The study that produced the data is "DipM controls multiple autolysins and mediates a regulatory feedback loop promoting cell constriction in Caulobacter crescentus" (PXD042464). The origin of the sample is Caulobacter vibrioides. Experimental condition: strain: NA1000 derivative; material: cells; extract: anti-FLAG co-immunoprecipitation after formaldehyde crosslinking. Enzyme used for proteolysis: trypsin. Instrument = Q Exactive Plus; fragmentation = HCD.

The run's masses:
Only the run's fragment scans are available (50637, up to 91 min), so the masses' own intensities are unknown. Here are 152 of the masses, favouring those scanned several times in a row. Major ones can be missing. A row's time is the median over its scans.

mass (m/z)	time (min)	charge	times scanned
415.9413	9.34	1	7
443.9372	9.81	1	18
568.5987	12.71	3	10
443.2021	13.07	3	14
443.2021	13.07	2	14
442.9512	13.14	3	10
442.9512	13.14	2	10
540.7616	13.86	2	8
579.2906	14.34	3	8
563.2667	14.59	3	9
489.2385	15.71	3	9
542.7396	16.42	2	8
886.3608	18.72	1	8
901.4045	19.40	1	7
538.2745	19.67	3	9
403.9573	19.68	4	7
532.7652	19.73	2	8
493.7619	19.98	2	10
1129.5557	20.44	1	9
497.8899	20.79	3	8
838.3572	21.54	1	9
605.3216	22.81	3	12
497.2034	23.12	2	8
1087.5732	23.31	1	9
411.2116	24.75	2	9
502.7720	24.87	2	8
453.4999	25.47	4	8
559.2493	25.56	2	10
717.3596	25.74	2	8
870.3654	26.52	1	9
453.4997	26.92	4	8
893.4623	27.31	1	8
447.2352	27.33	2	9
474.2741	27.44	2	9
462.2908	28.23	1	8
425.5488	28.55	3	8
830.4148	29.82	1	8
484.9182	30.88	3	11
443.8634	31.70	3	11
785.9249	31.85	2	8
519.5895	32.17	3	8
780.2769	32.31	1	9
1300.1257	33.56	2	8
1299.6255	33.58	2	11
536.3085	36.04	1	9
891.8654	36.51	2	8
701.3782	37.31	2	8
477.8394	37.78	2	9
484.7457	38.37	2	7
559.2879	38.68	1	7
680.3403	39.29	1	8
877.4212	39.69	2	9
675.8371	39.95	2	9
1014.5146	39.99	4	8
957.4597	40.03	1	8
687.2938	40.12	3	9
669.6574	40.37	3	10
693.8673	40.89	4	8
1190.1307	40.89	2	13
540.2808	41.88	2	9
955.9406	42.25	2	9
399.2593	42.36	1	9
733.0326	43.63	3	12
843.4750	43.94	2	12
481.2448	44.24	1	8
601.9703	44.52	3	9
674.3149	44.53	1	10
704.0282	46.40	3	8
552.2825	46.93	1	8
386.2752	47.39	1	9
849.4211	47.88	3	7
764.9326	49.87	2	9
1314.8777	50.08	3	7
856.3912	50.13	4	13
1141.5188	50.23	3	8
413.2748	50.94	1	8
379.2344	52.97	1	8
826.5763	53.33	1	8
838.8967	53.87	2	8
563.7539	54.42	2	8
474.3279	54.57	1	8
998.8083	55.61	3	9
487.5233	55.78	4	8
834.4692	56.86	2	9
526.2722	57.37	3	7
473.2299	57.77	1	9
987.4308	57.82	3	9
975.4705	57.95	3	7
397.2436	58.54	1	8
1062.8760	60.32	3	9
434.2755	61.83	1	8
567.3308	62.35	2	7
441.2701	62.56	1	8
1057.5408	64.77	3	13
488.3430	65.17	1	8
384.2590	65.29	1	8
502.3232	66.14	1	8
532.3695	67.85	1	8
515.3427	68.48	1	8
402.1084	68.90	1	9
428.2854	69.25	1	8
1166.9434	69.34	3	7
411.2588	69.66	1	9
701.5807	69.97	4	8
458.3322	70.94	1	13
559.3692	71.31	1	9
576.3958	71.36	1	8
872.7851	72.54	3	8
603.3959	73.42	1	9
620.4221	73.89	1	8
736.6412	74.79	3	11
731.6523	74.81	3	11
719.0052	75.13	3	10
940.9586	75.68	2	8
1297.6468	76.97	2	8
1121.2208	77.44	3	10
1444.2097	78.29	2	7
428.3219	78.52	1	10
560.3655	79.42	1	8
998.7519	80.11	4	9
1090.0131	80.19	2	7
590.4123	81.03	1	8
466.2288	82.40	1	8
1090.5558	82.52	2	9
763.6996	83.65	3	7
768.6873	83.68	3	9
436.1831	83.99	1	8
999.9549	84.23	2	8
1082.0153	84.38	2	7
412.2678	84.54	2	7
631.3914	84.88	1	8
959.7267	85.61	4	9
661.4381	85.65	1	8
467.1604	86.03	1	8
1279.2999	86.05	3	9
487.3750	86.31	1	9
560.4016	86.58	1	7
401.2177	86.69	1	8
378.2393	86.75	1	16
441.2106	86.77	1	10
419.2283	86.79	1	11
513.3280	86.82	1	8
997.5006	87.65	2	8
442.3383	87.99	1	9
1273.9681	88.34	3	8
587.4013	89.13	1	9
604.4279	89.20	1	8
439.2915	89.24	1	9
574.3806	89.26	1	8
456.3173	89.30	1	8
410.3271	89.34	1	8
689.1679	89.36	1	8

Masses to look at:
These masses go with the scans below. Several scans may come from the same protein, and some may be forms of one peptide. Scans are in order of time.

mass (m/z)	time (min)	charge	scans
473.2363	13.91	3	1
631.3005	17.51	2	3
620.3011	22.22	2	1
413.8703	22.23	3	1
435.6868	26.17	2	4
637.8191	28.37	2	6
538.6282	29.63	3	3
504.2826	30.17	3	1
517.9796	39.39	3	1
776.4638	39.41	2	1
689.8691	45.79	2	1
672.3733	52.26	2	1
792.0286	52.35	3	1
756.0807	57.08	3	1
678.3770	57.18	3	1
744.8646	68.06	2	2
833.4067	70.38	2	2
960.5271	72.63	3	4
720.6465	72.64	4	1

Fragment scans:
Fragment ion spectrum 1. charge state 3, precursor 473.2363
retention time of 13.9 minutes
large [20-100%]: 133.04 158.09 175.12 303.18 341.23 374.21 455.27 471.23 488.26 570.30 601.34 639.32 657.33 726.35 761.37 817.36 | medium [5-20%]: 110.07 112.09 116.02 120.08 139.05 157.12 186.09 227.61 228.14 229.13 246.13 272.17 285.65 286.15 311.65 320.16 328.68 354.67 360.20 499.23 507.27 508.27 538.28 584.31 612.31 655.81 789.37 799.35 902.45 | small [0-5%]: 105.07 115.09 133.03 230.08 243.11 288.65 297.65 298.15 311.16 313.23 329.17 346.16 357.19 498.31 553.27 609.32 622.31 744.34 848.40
Marked peaks: imm R-NH3 112.09, imm C(cam) 133.04, y1-NH3+ 158.09, y1+ 175.12, int NA 186.09, b2+ 228.14, y2-NH3+ 229.13, int ND 230.08, int NAG 243.11, b5++ 285.65, y3-NH3+ 286.15, y3+ 303.18, a3+ 313.23, b6-H2O++ 320.16, b6++ 329.17, b3+ 341.23, y4-NH3+ 357.19, y4+ 374.21, b4+ 455.27, y5-NH3+ 471.23, y5+ 488.26, b5-NH3+ 553.27, b5+ 570.30, y6-NH3+ 584.31, y6+ 601.34, b6-H2O+ 639.32, b6+ 657.33, y7-NH3+ 744.34, y7+ 761.37, a7+ 789.37, b7-H2O+ 799.35, b7+ 817.36, y8+ 848.40
Top hit: RAINDSC[Carbamidomethyl]LNAGAR
Estimated probability: 0.99
Alternative assignments: none close
From: Cell shape-determining protein MreB (mreB, A0A0H3C7V4)

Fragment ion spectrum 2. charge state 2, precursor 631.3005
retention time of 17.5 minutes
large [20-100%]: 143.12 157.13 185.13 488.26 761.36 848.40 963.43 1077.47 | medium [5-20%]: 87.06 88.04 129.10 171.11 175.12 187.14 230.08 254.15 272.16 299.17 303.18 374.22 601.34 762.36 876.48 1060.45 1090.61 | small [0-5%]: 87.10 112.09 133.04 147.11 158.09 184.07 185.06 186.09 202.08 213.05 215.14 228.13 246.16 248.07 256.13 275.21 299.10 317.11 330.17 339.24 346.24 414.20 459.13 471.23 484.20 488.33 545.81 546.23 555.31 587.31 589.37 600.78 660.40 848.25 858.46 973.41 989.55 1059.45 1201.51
Against scan 1, the neutral mass is about 156.10 Da lighter. Recurring here: that scan's y1+, y3+, y4+, y5+, y6+ and y8+. Shifted by that mass: that scan's b3+ to 185.13 (b2+ here), b4+ to 299.17 (b3+ here), b5+ to 414.20 (b4+ here).
Marked peaks: imm N 87.06, imm D 88.04, imm R-NH3 112.09, imm C(cam) 133.04, a2+ 157.13, y1-NH3+ 158.09, y1+ 175.12, b2+ 185.13, int NA 186.09, int ND-CO 202.08, int IN 228.13, int ND 230.08, y2+ 246.16, int SC[Carbamidomethyl] 248.07, int NDS-H2O 299.10, b3+ 299.17, y3+ 303.18, int NDS 317.11, y4+ 374.22, b4+ 414.20, y5-NH3+ 471.23, b5-NH3+ 484.20, y5+ 488.26, y6+ 601.34, y8+ 848.40, y9+ 963.43, y10-NH3+ 1060.45, y10+ 1077.47
Top hit: AINDSC[Carbamidomethyl]LNAGAR
Estimated probability: 0.99
Alternative assignments: none close
From: Cell shape-determining protein MreB (mreB, A0A0H3C7V4)

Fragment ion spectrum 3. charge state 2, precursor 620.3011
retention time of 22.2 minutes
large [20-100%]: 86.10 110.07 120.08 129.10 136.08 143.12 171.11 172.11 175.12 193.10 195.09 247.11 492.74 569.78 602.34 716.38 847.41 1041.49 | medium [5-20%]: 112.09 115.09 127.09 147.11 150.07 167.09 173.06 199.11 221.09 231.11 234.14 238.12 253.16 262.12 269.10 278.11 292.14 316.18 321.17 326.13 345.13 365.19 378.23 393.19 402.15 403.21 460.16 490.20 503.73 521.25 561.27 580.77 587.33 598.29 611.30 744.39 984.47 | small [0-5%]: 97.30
Marked peaks: imm L/I 86.10, imm H 110.07, imm R-NH3 112.09, int GH-CO 167.09, a2+ 171.11, int GH 195.09, b2+ 199.11, b3-H2O+ 238.12, y2+ 247.11, int HM 269.10, int PGH 292.14, a4+ 365.19, b4+ 393.19, y3+ 403.21, y8++ 492.74, y9++ 521.25, y10++ 569.78, y5+ 587.33, prec-H2O++ 611.30, y6+ 716.38, y7+ 847.41, y8+ 984.47, y9+ 1041.49
Top hit: TPGHMEAIRPM
Estimated probability: 0.99
Alternative assignments: none close
From: Cell shape-determining protein MreB (mreB, A0A0H3C7V4)

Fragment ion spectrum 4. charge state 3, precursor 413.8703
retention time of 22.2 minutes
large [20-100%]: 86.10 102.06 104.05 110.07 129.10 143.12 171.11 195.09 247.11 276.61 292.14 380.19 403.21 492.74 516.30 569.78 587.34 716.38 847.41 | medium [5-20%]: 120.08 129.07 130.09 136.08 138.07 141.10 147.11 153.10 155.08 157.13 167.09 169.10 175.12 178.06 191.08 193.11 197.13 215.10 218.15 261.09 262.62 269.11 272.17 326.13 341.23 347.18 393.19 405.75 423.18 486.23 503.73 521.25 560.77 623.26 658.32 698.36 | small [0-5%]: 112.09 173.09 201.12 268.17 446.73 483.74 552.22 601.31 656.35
Same neutral mass as scan 3, at another charge and at about the same time. The peaks in common include scan 3's y2+, y3+, y5+, y6+, y7+, y8++, y9++ and y10++.
Marked peaks: imm L/I 86.10, imm E 102.06, imm M 104.05, imm H 110.07, imm R-NH3 112.09, int PG 155.08, int GH-CO 167.09, a2+ 171.11, int GH 195.09, y2+ 247.11, int ME 261.09, b5++ 262.62, int HM 269.11, int PGH 292.14, int GHM 326.13, int AIR 341.23, y10+++ 380.19, b4+ 393.19, y3+ 403.21, int PGHM 423.18, y8-H2O++ 483.74, y8++ 492.74, y4+ 516.30, y9++ 521.25, int PGHME 552.22, y10-H2O++ 560.77, y10++ 569.78, y5+ 587.34, int PGHMEA 623.26, y6-H2O+ 698.36, y6+ 716.38, y7+ 847.41
Top hit: TPGHMEAIRPM
Estimated probability: 0.99
Alternative assignments: none close
From: Cell shape-determining protein MreB (mreB, A0A0H3C7V4)

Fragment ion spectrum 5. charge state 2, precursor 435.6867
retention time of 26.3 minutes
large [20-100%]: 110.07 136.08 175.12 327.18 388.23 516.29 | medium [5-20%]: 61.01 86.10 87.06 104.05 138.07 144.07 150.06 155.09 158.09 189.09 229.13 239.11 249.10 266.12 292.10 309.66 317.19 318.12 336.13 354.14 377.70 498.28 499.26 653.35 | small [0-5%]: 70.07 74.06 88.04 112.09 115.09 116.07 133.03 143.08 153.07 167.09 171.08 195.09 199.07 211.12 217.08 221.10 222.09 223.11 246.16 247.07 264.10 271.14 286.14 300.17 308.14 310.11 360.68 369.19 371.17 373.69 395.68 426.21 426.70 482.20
Marked peaks: none
Top hit: unknown

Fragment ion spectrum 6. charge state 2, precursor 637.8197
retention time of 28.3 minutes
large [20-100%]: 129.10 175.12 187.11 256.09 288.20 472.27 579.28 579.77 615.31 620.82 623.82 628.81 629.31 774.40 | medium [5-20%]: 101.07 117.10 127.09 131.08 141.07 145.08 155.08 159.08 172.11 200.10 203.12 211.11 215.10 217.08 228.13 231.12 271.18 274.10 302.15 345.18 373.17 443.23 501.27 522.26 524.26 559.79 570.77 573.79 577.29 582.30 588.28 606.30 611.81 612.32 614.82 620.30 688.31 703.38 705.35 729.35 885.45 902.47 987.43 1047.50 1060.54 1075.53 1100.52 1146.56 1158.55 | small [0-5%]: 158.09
Marked peaks: a2+ 129.10, y1-NH3+ 158.09, y1+ 175.12, b3+ 228.13, y2-NH3+ 271.18, y2+ 288.20, y8++ 524.26, y9++ 559.79, y10-H2O++ 579.28, y10-NH3++ 579.77, y10++ 588.28, prec-H2O++ 628.81, prec-NH3++ 629.31, b9+ 987.43, y8+ 1047.50, b10+ 1100.52, y10-NH3+ 1158.55
Top hit: VGADHM[Oxidation]GRFIR
Estimated probability: 0.80
Alternative assignments: none close
From: 5-dehydro-2-deoxygluconokinase IolC (iolC, A0A0H3C6B4), if the peptide is right

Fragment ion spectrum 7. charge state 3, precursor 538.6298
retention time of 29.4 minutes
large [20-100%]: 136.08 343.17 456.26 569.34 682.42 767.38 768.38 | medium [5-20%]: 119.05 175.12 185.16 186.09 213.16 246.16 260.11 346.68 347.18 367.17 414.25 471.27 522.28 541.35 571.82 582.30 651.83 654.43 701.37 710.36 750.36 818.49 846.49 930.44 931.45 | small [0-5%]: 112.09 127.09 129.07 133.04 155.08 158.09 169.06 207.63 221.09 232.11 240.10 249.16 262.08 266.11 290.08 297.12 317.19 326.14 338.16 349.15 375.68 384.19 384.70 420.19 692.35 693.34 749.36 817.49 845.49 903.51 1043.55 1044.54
Marked peaks: imm R-NH3 112.09, imm C(cam) 133.04, y1-NH3+ 158.09, y1+ 175.12, a2+ 185.16, b2+ 213.16, y10++ 522.28, y11++ 571.82, y12++ 651.83, y13++ 701.37, y10+ 1043.55
Top hit: VIVC[Carbamidomethyl]VPSGATAVERR
Estimated probability: 0.90
Alternative assignments: none close
From: Cell shape-determining protein MreB (mreB, A0A0H3C7V4)

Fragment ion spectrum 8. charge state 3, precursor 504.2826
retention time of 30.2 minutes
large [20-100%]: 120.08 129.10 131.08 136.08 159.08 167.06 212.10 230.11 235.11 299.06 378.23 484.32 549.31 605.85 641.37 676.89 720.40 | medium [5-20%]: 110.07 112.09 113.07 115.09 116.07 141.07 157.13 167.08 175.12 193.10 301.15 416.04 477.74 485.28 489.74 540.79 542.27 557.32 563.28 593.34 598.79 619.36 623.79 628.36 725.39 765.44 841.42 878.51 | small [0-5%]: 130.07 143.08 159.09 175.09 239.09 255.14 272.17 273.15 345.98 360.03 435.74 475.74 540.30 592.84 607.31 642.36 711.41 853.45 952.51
Marked peaks: imm R-NH3 112.09, int AA-CO 115.09, y1+ 116.07, a2+ 131.08, b2-H2O+ 141.07, int AA 143.08, b2+ 159.08, b3-H2O+ 212.10, b3+ 230.11, y2-NH3+ 255.14, y2+ 272.17, a4+ 273.15, b4+ 301.15, y6++ 378.23, y7++ 435.74, y4+ 484.32, y8++ 485.28, y9-H2O++ 540.30, y9-NH3++ 540.79, y9++ 549.31, y10++ 605.85, b7+ 641.37, y12++ 676.89, y13++ 720.40, y7-NH3+ 853.45, y8-NH3+ 952.51
Top hit: ASAAIQVDRDIVRP
Estimated probability: 0.99
Alternative assignments: none close
From: Tat pathway signal sequence domain protein (CCNA_01424, A0A0H3C6H8)

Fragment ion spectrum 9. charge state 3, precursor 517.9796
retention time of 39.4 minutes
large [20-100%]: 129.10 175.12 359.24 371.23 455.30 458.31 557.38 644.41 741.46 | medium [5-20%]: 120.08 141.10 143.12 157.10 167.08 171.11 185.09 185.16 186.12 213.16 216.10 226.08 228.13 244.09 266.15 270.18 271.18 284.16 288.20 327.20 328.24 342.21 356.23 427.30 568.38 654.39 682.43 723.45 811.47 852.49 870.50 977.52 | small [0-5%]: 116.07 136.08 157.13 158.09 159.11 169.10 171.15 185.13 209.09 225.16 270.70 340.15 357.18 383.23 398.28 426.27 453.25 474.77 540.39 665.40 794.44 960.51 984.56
Marked peaks: int GI-CO 143.12, int PS-CO 157.10, int AL-CO 157.13, y1-NH3+ 158.09, int PS-H2O 167.08, b2-NH3+ 169.10, int GI 171.11, y1+ 175.12, int PS 185.09, int AL 185.13, int IV-CO 185.16, b2+ 186.12, int IV 213.16, int NE-CO 216.10, int NE-H2O 226.08, int LN 228.13, int NE 244.09, int PSV-H2O 266.15, int GIV 270.18, y2-NH3+ 271.18, int PSV 284.16, y2+ 288.20, int VLN 327.20, a4+ 328.24, y3-NH3+ 342.21, b4+ 356.23, int LNE 357.18, y3+ 359.24, y7++ 371.23, int PSVV 383.23, int KGIV 398.28, a5+ 427.30, b5+ 455.30, y4+ 458.31, a6+ 540.39, y5+ 557.38, b6+ 568.38, y6+ 644.41, b7+ 682.43, y7-H2O+ 723.45, y7+ 741.46, b8-NH3+ 794.44, b8+ 811.47, y8-H2O+ 852.49, y8+ 870.50, y9+ 984.56
Top hit: GKGIVLNEPSVVALR
Estimated probability: 0.99
Alternative assignments: none close
From: Cell shape-determining protein MreB (mreB, A0A0H3C7V4)

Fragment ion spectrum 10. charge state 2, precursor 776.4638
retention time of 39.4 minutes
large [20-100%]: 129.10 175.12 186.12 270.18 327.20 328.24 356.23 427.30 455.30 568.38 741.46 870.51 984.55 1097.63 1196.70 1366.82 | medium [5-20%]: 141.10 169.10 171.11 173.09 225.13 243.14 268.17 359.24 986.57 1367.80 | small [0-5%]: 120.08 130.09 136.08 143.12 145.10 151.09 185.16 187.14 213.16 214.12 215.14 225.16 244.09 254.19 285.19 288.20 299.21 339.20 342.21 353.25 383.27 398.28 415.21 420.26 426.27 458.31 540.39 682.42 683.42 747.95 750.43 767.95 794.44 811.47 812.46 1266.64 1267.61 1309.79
The same neutral mass as scan 9, in a different charge state and at about the same time. Shared peaks include scan 9's b8+, y1+, y2+, y3+, y4+, y7+, y8+ and y9+.
Marked peaks: int GI-CO 143.12, b2-NH3+ 169.10, int GI 171.11, y1+ 175.12, int IV-CO 185.16, b2+ 186.12, int IV 213.16, b3-H2O+ 225.13, b3+ 243.14, int NE 244.09, int GIV 270.18, y2+ 288.20, int KGI 299.21, int VLN 327.20, a4+ 328.24, b4-NH3+ 339.20, y3-NH3+ 342.21, b4+ 356.23, y3+ 359.24, int GIVL 383.27, int KGIV 398.28, a5+ 427.30, b5+ 455.30, y4+ 458.31, a6+ 540.39, b6+ 568.38, b7+ 682.42, y7+ 741.46, y14++ 747.95, prec-NH3++ 767.95, b8-NH3+ 794.44, b8+ 811.47, y8+ 870.51, y9+ 984.55, y10+ 1097.63, y11+ 1196.70, y12+ 1309.79, y13+ 1366.82
Top hit: GKGIVLNEPSVVALR
Estimated probability: 0.99
Alternative assignments: none close
From: Cell shape-determining protein MreB (mreB, A0A0H3C7V4)

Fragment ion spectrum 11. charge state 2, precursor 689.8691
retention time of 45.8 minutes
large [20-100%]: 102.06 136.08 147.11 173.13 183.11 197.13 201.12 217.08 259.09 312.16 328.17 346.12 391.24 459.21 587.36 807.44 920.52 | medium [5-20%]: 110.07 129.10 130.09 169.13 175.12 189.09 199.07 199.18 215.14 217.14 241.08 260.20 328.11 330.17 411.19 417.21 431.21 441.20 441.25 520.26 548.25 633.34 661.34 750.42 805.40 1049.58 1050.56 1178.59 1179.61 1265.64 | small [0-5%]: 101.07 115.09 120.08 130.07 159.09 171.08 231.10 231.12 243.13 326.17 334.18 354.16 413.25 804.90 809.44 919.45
Marked peaks: imm E 102.06, y1-H2O+ 129.10, y1-NH3+ 130.09, imm Y 136.08, y1+ 147.11, int PV-CO 169.13, a2+ 173.13, b2-H2O+ 183.11, int SE-CO 189.09, int PV 197.13, int SE-H2O 199.07, b2+ 201.12, int EI-CO 215.14, int SE 217.08, int EE-CO 231.10, int VM 231.12, int EE-H2O 241.08, int EI 243.13, int EE 259.09, y2+ 260.20, b3-H2O+ 312.16, int SEE-H2O 328.11, int PVM 328.17, b3+ 330.17, int IGY 334.18, int SEE 346.12, y3+ 391.24, int GYPV 417.21, a4+ 431.21, b4-H2O+ 441.20, int PVMI 441.25, b4+ 459.21, y5+ 587.36, y6+ 750.42, y7+ 807.44, y8+ 920.52, y9+ 1049.58, y11+ 1265.64
Top hit: ISEEIGYPVMIK
Estimated probability: 0.99
Alternative assignments: none close
From: propionyl-CoA carboxylase (CCNA_02261, A0A0H3CA85)

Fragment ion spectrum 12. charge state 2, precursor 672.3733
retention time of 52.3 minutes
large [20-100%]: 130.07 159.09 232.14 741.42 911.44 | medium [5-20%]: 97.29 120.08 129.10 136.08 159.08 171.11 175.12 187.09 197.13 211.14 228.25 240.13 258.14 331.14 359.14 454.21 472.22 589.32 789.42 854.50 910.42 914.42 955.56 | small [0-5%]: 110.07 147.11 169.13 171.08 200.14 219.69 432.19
Marked peaks: b2+ 171.11, y1+ 175.12, int IP 211.14, y2+ 232.14, b3-H2O+ 240.13, b3+ 258.14, b5-H2O+ 472.22, y7+ 741.42, y9+ 955.56
Top hit: LGSMTIPIIAN[Deamidated]GR
Estimated probability: 0.99
Alternative assignments: none close
From: Tat pathway signal sequence domain protein (CCNA_01424, A0A0H3C6H8)

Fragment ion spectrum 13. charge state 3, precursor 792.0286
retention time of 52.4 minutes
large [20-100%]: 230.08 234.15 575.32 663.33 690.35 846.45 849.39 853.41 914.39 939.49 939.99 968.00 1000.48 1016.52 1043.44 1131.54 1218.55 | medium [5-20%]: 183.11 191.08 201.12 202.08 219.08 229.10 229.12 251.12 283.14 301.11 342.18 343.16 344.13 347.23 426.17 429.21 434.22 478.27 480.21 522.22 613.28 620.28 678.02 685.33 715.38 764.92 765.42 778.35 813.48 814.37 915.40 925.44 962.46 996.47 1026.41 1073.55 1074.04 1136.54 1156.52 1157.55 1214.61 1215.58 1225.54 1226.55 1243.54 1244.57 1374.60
Marked peaks: int IS-H2O 183.11, int SM-CO 191.08, int IS 201.12, a2+ 202.08, int SM 219.08, int PM 229.10, b2+ 230.08, y2+ 234.15, b3+ 301.11, int PMI 342.18, int DPM 344.13, y3+ 347.23, int FYD 426.17, int PMIS 429.21, y4+ 478.27, b10++ 522.22, y5+ 575.32, b12-H2O++ 613.28, y6+ 690.35, y7+ 853.41, b9+ 914.39, y8+ 1000.48, b10-NH3+ 1026.41, b10+ 1043.44, b11+ 1156.52, y10+ 1218.55, b12-H2O+ 1225.54, b12-H2O+ 13C 1226.55, b12+ 1243.54, b13+ 1374.60
Top hit: NDAGVREGDEISMFYDPMISK
Estimated probability: 0.99
Alternative assignments: none close
From: propionyl-CoA carboxylase (CCNA_02261, A0A0H3CA85)
Further peaks fit a co-eluting peptide: LDNPGWYVRPTLIADTQAGMR, 3+, precursor 792.07. Ions: b2+ 229.12, b3+ 343.16, y4+ 434.22, y7+ 778.35, y8+ 849.39

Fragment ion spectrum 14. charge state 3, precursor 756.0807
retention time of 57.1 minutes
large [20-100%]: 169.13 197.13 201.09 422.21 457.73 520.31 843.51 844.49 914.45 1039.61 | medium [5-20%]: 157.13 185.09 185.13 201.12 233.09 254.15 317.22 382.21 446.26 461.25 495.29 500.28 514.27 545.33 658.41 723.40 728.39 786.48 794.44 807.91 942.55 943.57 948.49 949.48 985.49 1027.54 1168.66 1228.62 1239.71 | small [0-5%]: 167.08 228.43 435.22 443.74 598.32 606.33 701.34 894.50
Marked peaks: int AL-CO 157.13, int PV-CO 169.13, int AL 185.13, int PV 197.13, int AE 201.09, b2+ 201.12, int PVG 254.15, y3+ 317.22, int PVGQ 382.21, b8++ 422.21, y4+ 446.26, b9++ 457.73, int PVGQI 495.29, b10++ 514.27, y10++ 520.31, y5+ 545.33, y6+ 658.41, b7+ 728.39, y7+ 786.48, y8+ 843.51, b9+ 914.45, y9+ 942.55, b10+ 1027.54, y10+ 1039.61, y11+ 1168.66, y12+ 1239.71
Top hit: ISEKQAADALAEPVGQIVEAVK
Estimated probability: 0.99
Alternative assignments: none close
From: Cell shape-determining protein MreB (mreB, A0A0H3C7V4)

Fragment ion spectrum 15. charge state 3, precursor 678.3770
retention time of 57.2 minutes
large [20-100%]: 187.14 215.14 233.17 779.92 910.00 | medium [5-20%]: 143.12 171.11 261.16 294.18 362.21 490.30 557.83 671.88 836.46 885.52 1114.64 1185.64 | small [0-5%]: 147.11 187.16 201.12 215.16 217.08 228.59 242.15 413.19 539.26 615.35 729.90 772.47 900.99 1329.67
Marked peaks: y1+ 147.11, a2+ 187.14, b2+ 215.14, int TD 217.08, int LF-CO 233.17, int LF 261.16, y2+ 294.18, b3+ 362.21, y4+ 490.30, y9++ 557.83, y10++ 615.35, y11++ 671.88, y7+ 772.47, y13++ 779.92, y14++ 836.46, y15-H2O++ 900.99, y15++ 910.00, y9+ 1114.64
Top hit: TLFLTDIDWRPGKPVFK
Estimated probability: 0.99
Alternative assignments: none close
From: propionyl-CoA carboxylase (CCNA_02261, A0A0H3CA85)

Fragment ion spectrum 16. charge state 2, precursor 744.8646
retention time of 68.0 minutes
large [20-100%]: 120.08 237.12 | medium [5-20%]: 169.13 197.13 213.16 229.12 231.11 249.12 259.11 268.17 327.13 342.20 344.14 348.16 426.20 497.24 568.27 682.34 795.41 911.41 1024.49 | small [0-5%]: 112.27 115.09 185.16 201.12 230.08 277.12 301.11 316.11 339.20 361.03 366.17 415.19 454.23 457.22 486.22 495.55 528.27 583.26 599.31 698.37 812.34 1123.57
Marked peaks: imm F 120.08, int PV-CO 169.13, int VL-CO 185.16, int PV 197.13, int EV-CO 201.12, int VL 213.16, int EV 229.12, b3+ 230.08, y2+ 237.12, int EF-CO 249.12, int EF-H2O 259.11, int PVA 268.17, int EF 277.12, int ADE 316.11, b4+ 327.13, int PVAA 339.20, int EVL 342.20, int DEV 344.14, y3-H2O+ 348.16, y3+ 366.17, b5+ 426.20, int PVAAD 454.23, b6+ 497.24, b7+ 568.27, b9+ 812.34, b10+ 911.41, b11+ 1024.49, b12+ 1123.57
Top hit: GGDPVAADEVLVEFA
Estimated probability: 0.99
Alternative assignments: none close
From: propionyl-CoA carboxylase (CCNA_02261, A0A0H3CA85)

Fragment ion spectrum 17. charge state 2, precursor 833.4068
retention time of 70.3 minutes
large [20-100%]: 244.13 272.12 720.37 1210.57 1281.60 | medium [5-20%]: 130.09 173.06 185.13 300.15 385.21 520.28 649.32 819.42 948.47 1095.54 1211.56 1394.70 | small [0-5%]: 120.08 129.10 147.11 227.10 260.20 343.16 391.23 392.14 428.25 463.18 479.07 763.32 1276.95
Marked peaks: imm F 120.08, y1-H2O+ 129.10, y1-NH3+ 130.09, y1+ 147.11, b2+ 173.06, int IA 185.13, a3+ 244.13, y2+ 260.20, b3+ 272.12, int IAD 300.15, b4+ 385.21, y3+ 391.23, int DFE 392.14, y4+ 520.28, y5+ 649.32, y6+ 720.37, y7+ 819.42, y8+ 948.47, y9+ 1095.54, y10+ 1210.57, y11+ 1281.60, y12+ 1394.70
Top hit: DGVIADFEVAEEMIK
Estimated probability: 0.99
Alternative assignments: none close
From: Cell shape-determining protein MreB (mreB, A0A0H3C7V4)

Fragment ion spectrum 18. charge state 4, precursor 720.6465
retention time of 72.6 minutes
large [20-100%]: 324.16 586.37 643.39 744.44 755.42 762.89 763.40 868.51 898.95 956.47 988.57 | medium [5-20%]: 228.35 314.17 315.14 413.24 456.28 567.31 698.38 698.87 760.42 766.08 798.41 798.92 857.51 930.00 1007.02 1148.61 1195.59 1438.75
Marked peaks: int ALE 314.17, int PPE 324.16, b4+ 413.24, b6-H2O+ 567.31, y6+ 586.37, y7+ 643.39, y8+ 744.44, y9+ 857.51, y19++ 930.00, y10+ 988.57
Top hit: VALEATPPELASDIADKGIMLTGGGALLR
Estimated probability: 0.90
Alternative assignments: none close
From: Cell shape-determining protein MreB (mreB, A0A0H3C7V4)

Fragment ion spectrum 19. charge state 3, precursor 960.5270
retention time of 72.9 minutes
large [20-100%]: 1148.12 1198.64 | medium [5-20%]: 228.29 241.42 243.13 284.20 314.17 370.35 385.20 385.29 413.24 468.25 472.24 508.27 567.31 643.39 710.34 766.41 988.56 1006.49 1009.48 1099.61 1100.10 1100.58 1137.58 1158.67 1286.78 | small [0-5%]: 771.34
The same neutral mass as scan 18, in a different charge state and at about the same time. The peaks in common include scan 18's b4+, y7+ and y10+.
Marked peaks: int LE 243.13, b3+ 284.20, int ALE 314.17, b4+ 413.24, b6-H2O+ 567.31, y7+ 643.39, y10+ 988.56, y22++ 1099.61, y22++ 13C 1100.10, y23++ 1148.12, y12+ 1158.67, y24++ 1198.64
Top hit: VALEATPPELASDIADKGIMLTGGGALLR
Estimated probability: 0.90
Alternative assignments: none close
From: Cell shape-determining protein MreB (mreB, A0A0H3C7V4)

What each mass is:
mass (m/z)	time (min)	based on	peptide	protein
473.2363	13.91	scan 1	RAINDSC[Carbamidomethyl]LNAGAR	mreB
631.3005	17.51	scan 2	AINDSC[Carbamidomethyl]LNAGAR	mreB
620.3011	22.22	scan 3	TPGHMEAIRPM	mreB
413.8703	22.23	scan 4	TPGHMEAIRPM	mreB
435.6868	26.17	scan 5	not assigned	-
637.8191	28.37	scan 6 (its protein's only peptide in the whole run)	VGADHM[Oxidation]GRFIR (uncertain)	iolC, if the peptide is right (rests on one peptide)
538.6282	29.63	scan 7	VIVC[Carbamidomethyl]VPSGATAVERR	mreB
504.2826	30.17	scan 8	ASAAIQVDRDIVRP	Tat pathway signal sequence domain protein (A0A0H3C6H8)
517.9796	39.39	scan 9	GKGIVLNEPSVVALR	mreB
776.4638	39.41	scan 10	GKGIVLNEPSVVALR	mreB
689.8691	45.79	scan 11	ISEEIGYPVMIK	propionyl-CoA carboxylase (A0A0H3CA85)
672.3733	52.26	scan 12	LGSMTIPIIAN[Deamidated]GR	Tat pathway signal sequence domain protein (A0A0H3C6H8)
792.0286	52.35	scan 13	NDAGVREGDEISMFYDPMISK	propionyl-CoA carboxylase (A0A0H3CA85)
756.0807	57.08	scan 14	ISEKQAADALAEPVGQIVEAVK	mreB
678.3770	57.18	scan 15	TLFLTDIDWRPGKPVFK	propionyl-CoA carboxylase (A0A0H3CA85)
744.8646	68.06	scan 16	GGDPVAADEVLVEFA	propionyl-CoA carboxylase (A0A0H3CA85)
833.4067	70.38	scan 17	DGVIADFEVAEEMIK	mreB
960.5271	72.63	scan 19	VALEATPPELASDIADKGIMLTGGGALLR	mreB
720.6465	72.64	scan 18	VALEATPPELASDIADKGIMLTGGGALLR	mreB

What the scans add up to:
- Scans 1, 2, 3, 4, 7, 9, 10, 14, 17, 18 and 19: 8 peptides of Cell shape-determining protein MreB (mreB, A0A0H3C7V4). These scans cover residues 28-42, 64-74, 76-90, 107-133 and 250-300 of its 347 residues.
- Scans 8 and 12: 2 peptides of Tat pathway signal sequence domain protein (CCNA_01424, A0A0H3C6H8). These scans cover residues 47-59 and 151-164 of its 164 residues.
- Scans 11, 13, 15 and 16: 4 peptides of propionyl-CoA carboxylase (CCNA_02261, A0A0H3CA85). These scans cover residues 147-158, 377-397, 531-547 and 655-669 of its 669 residues.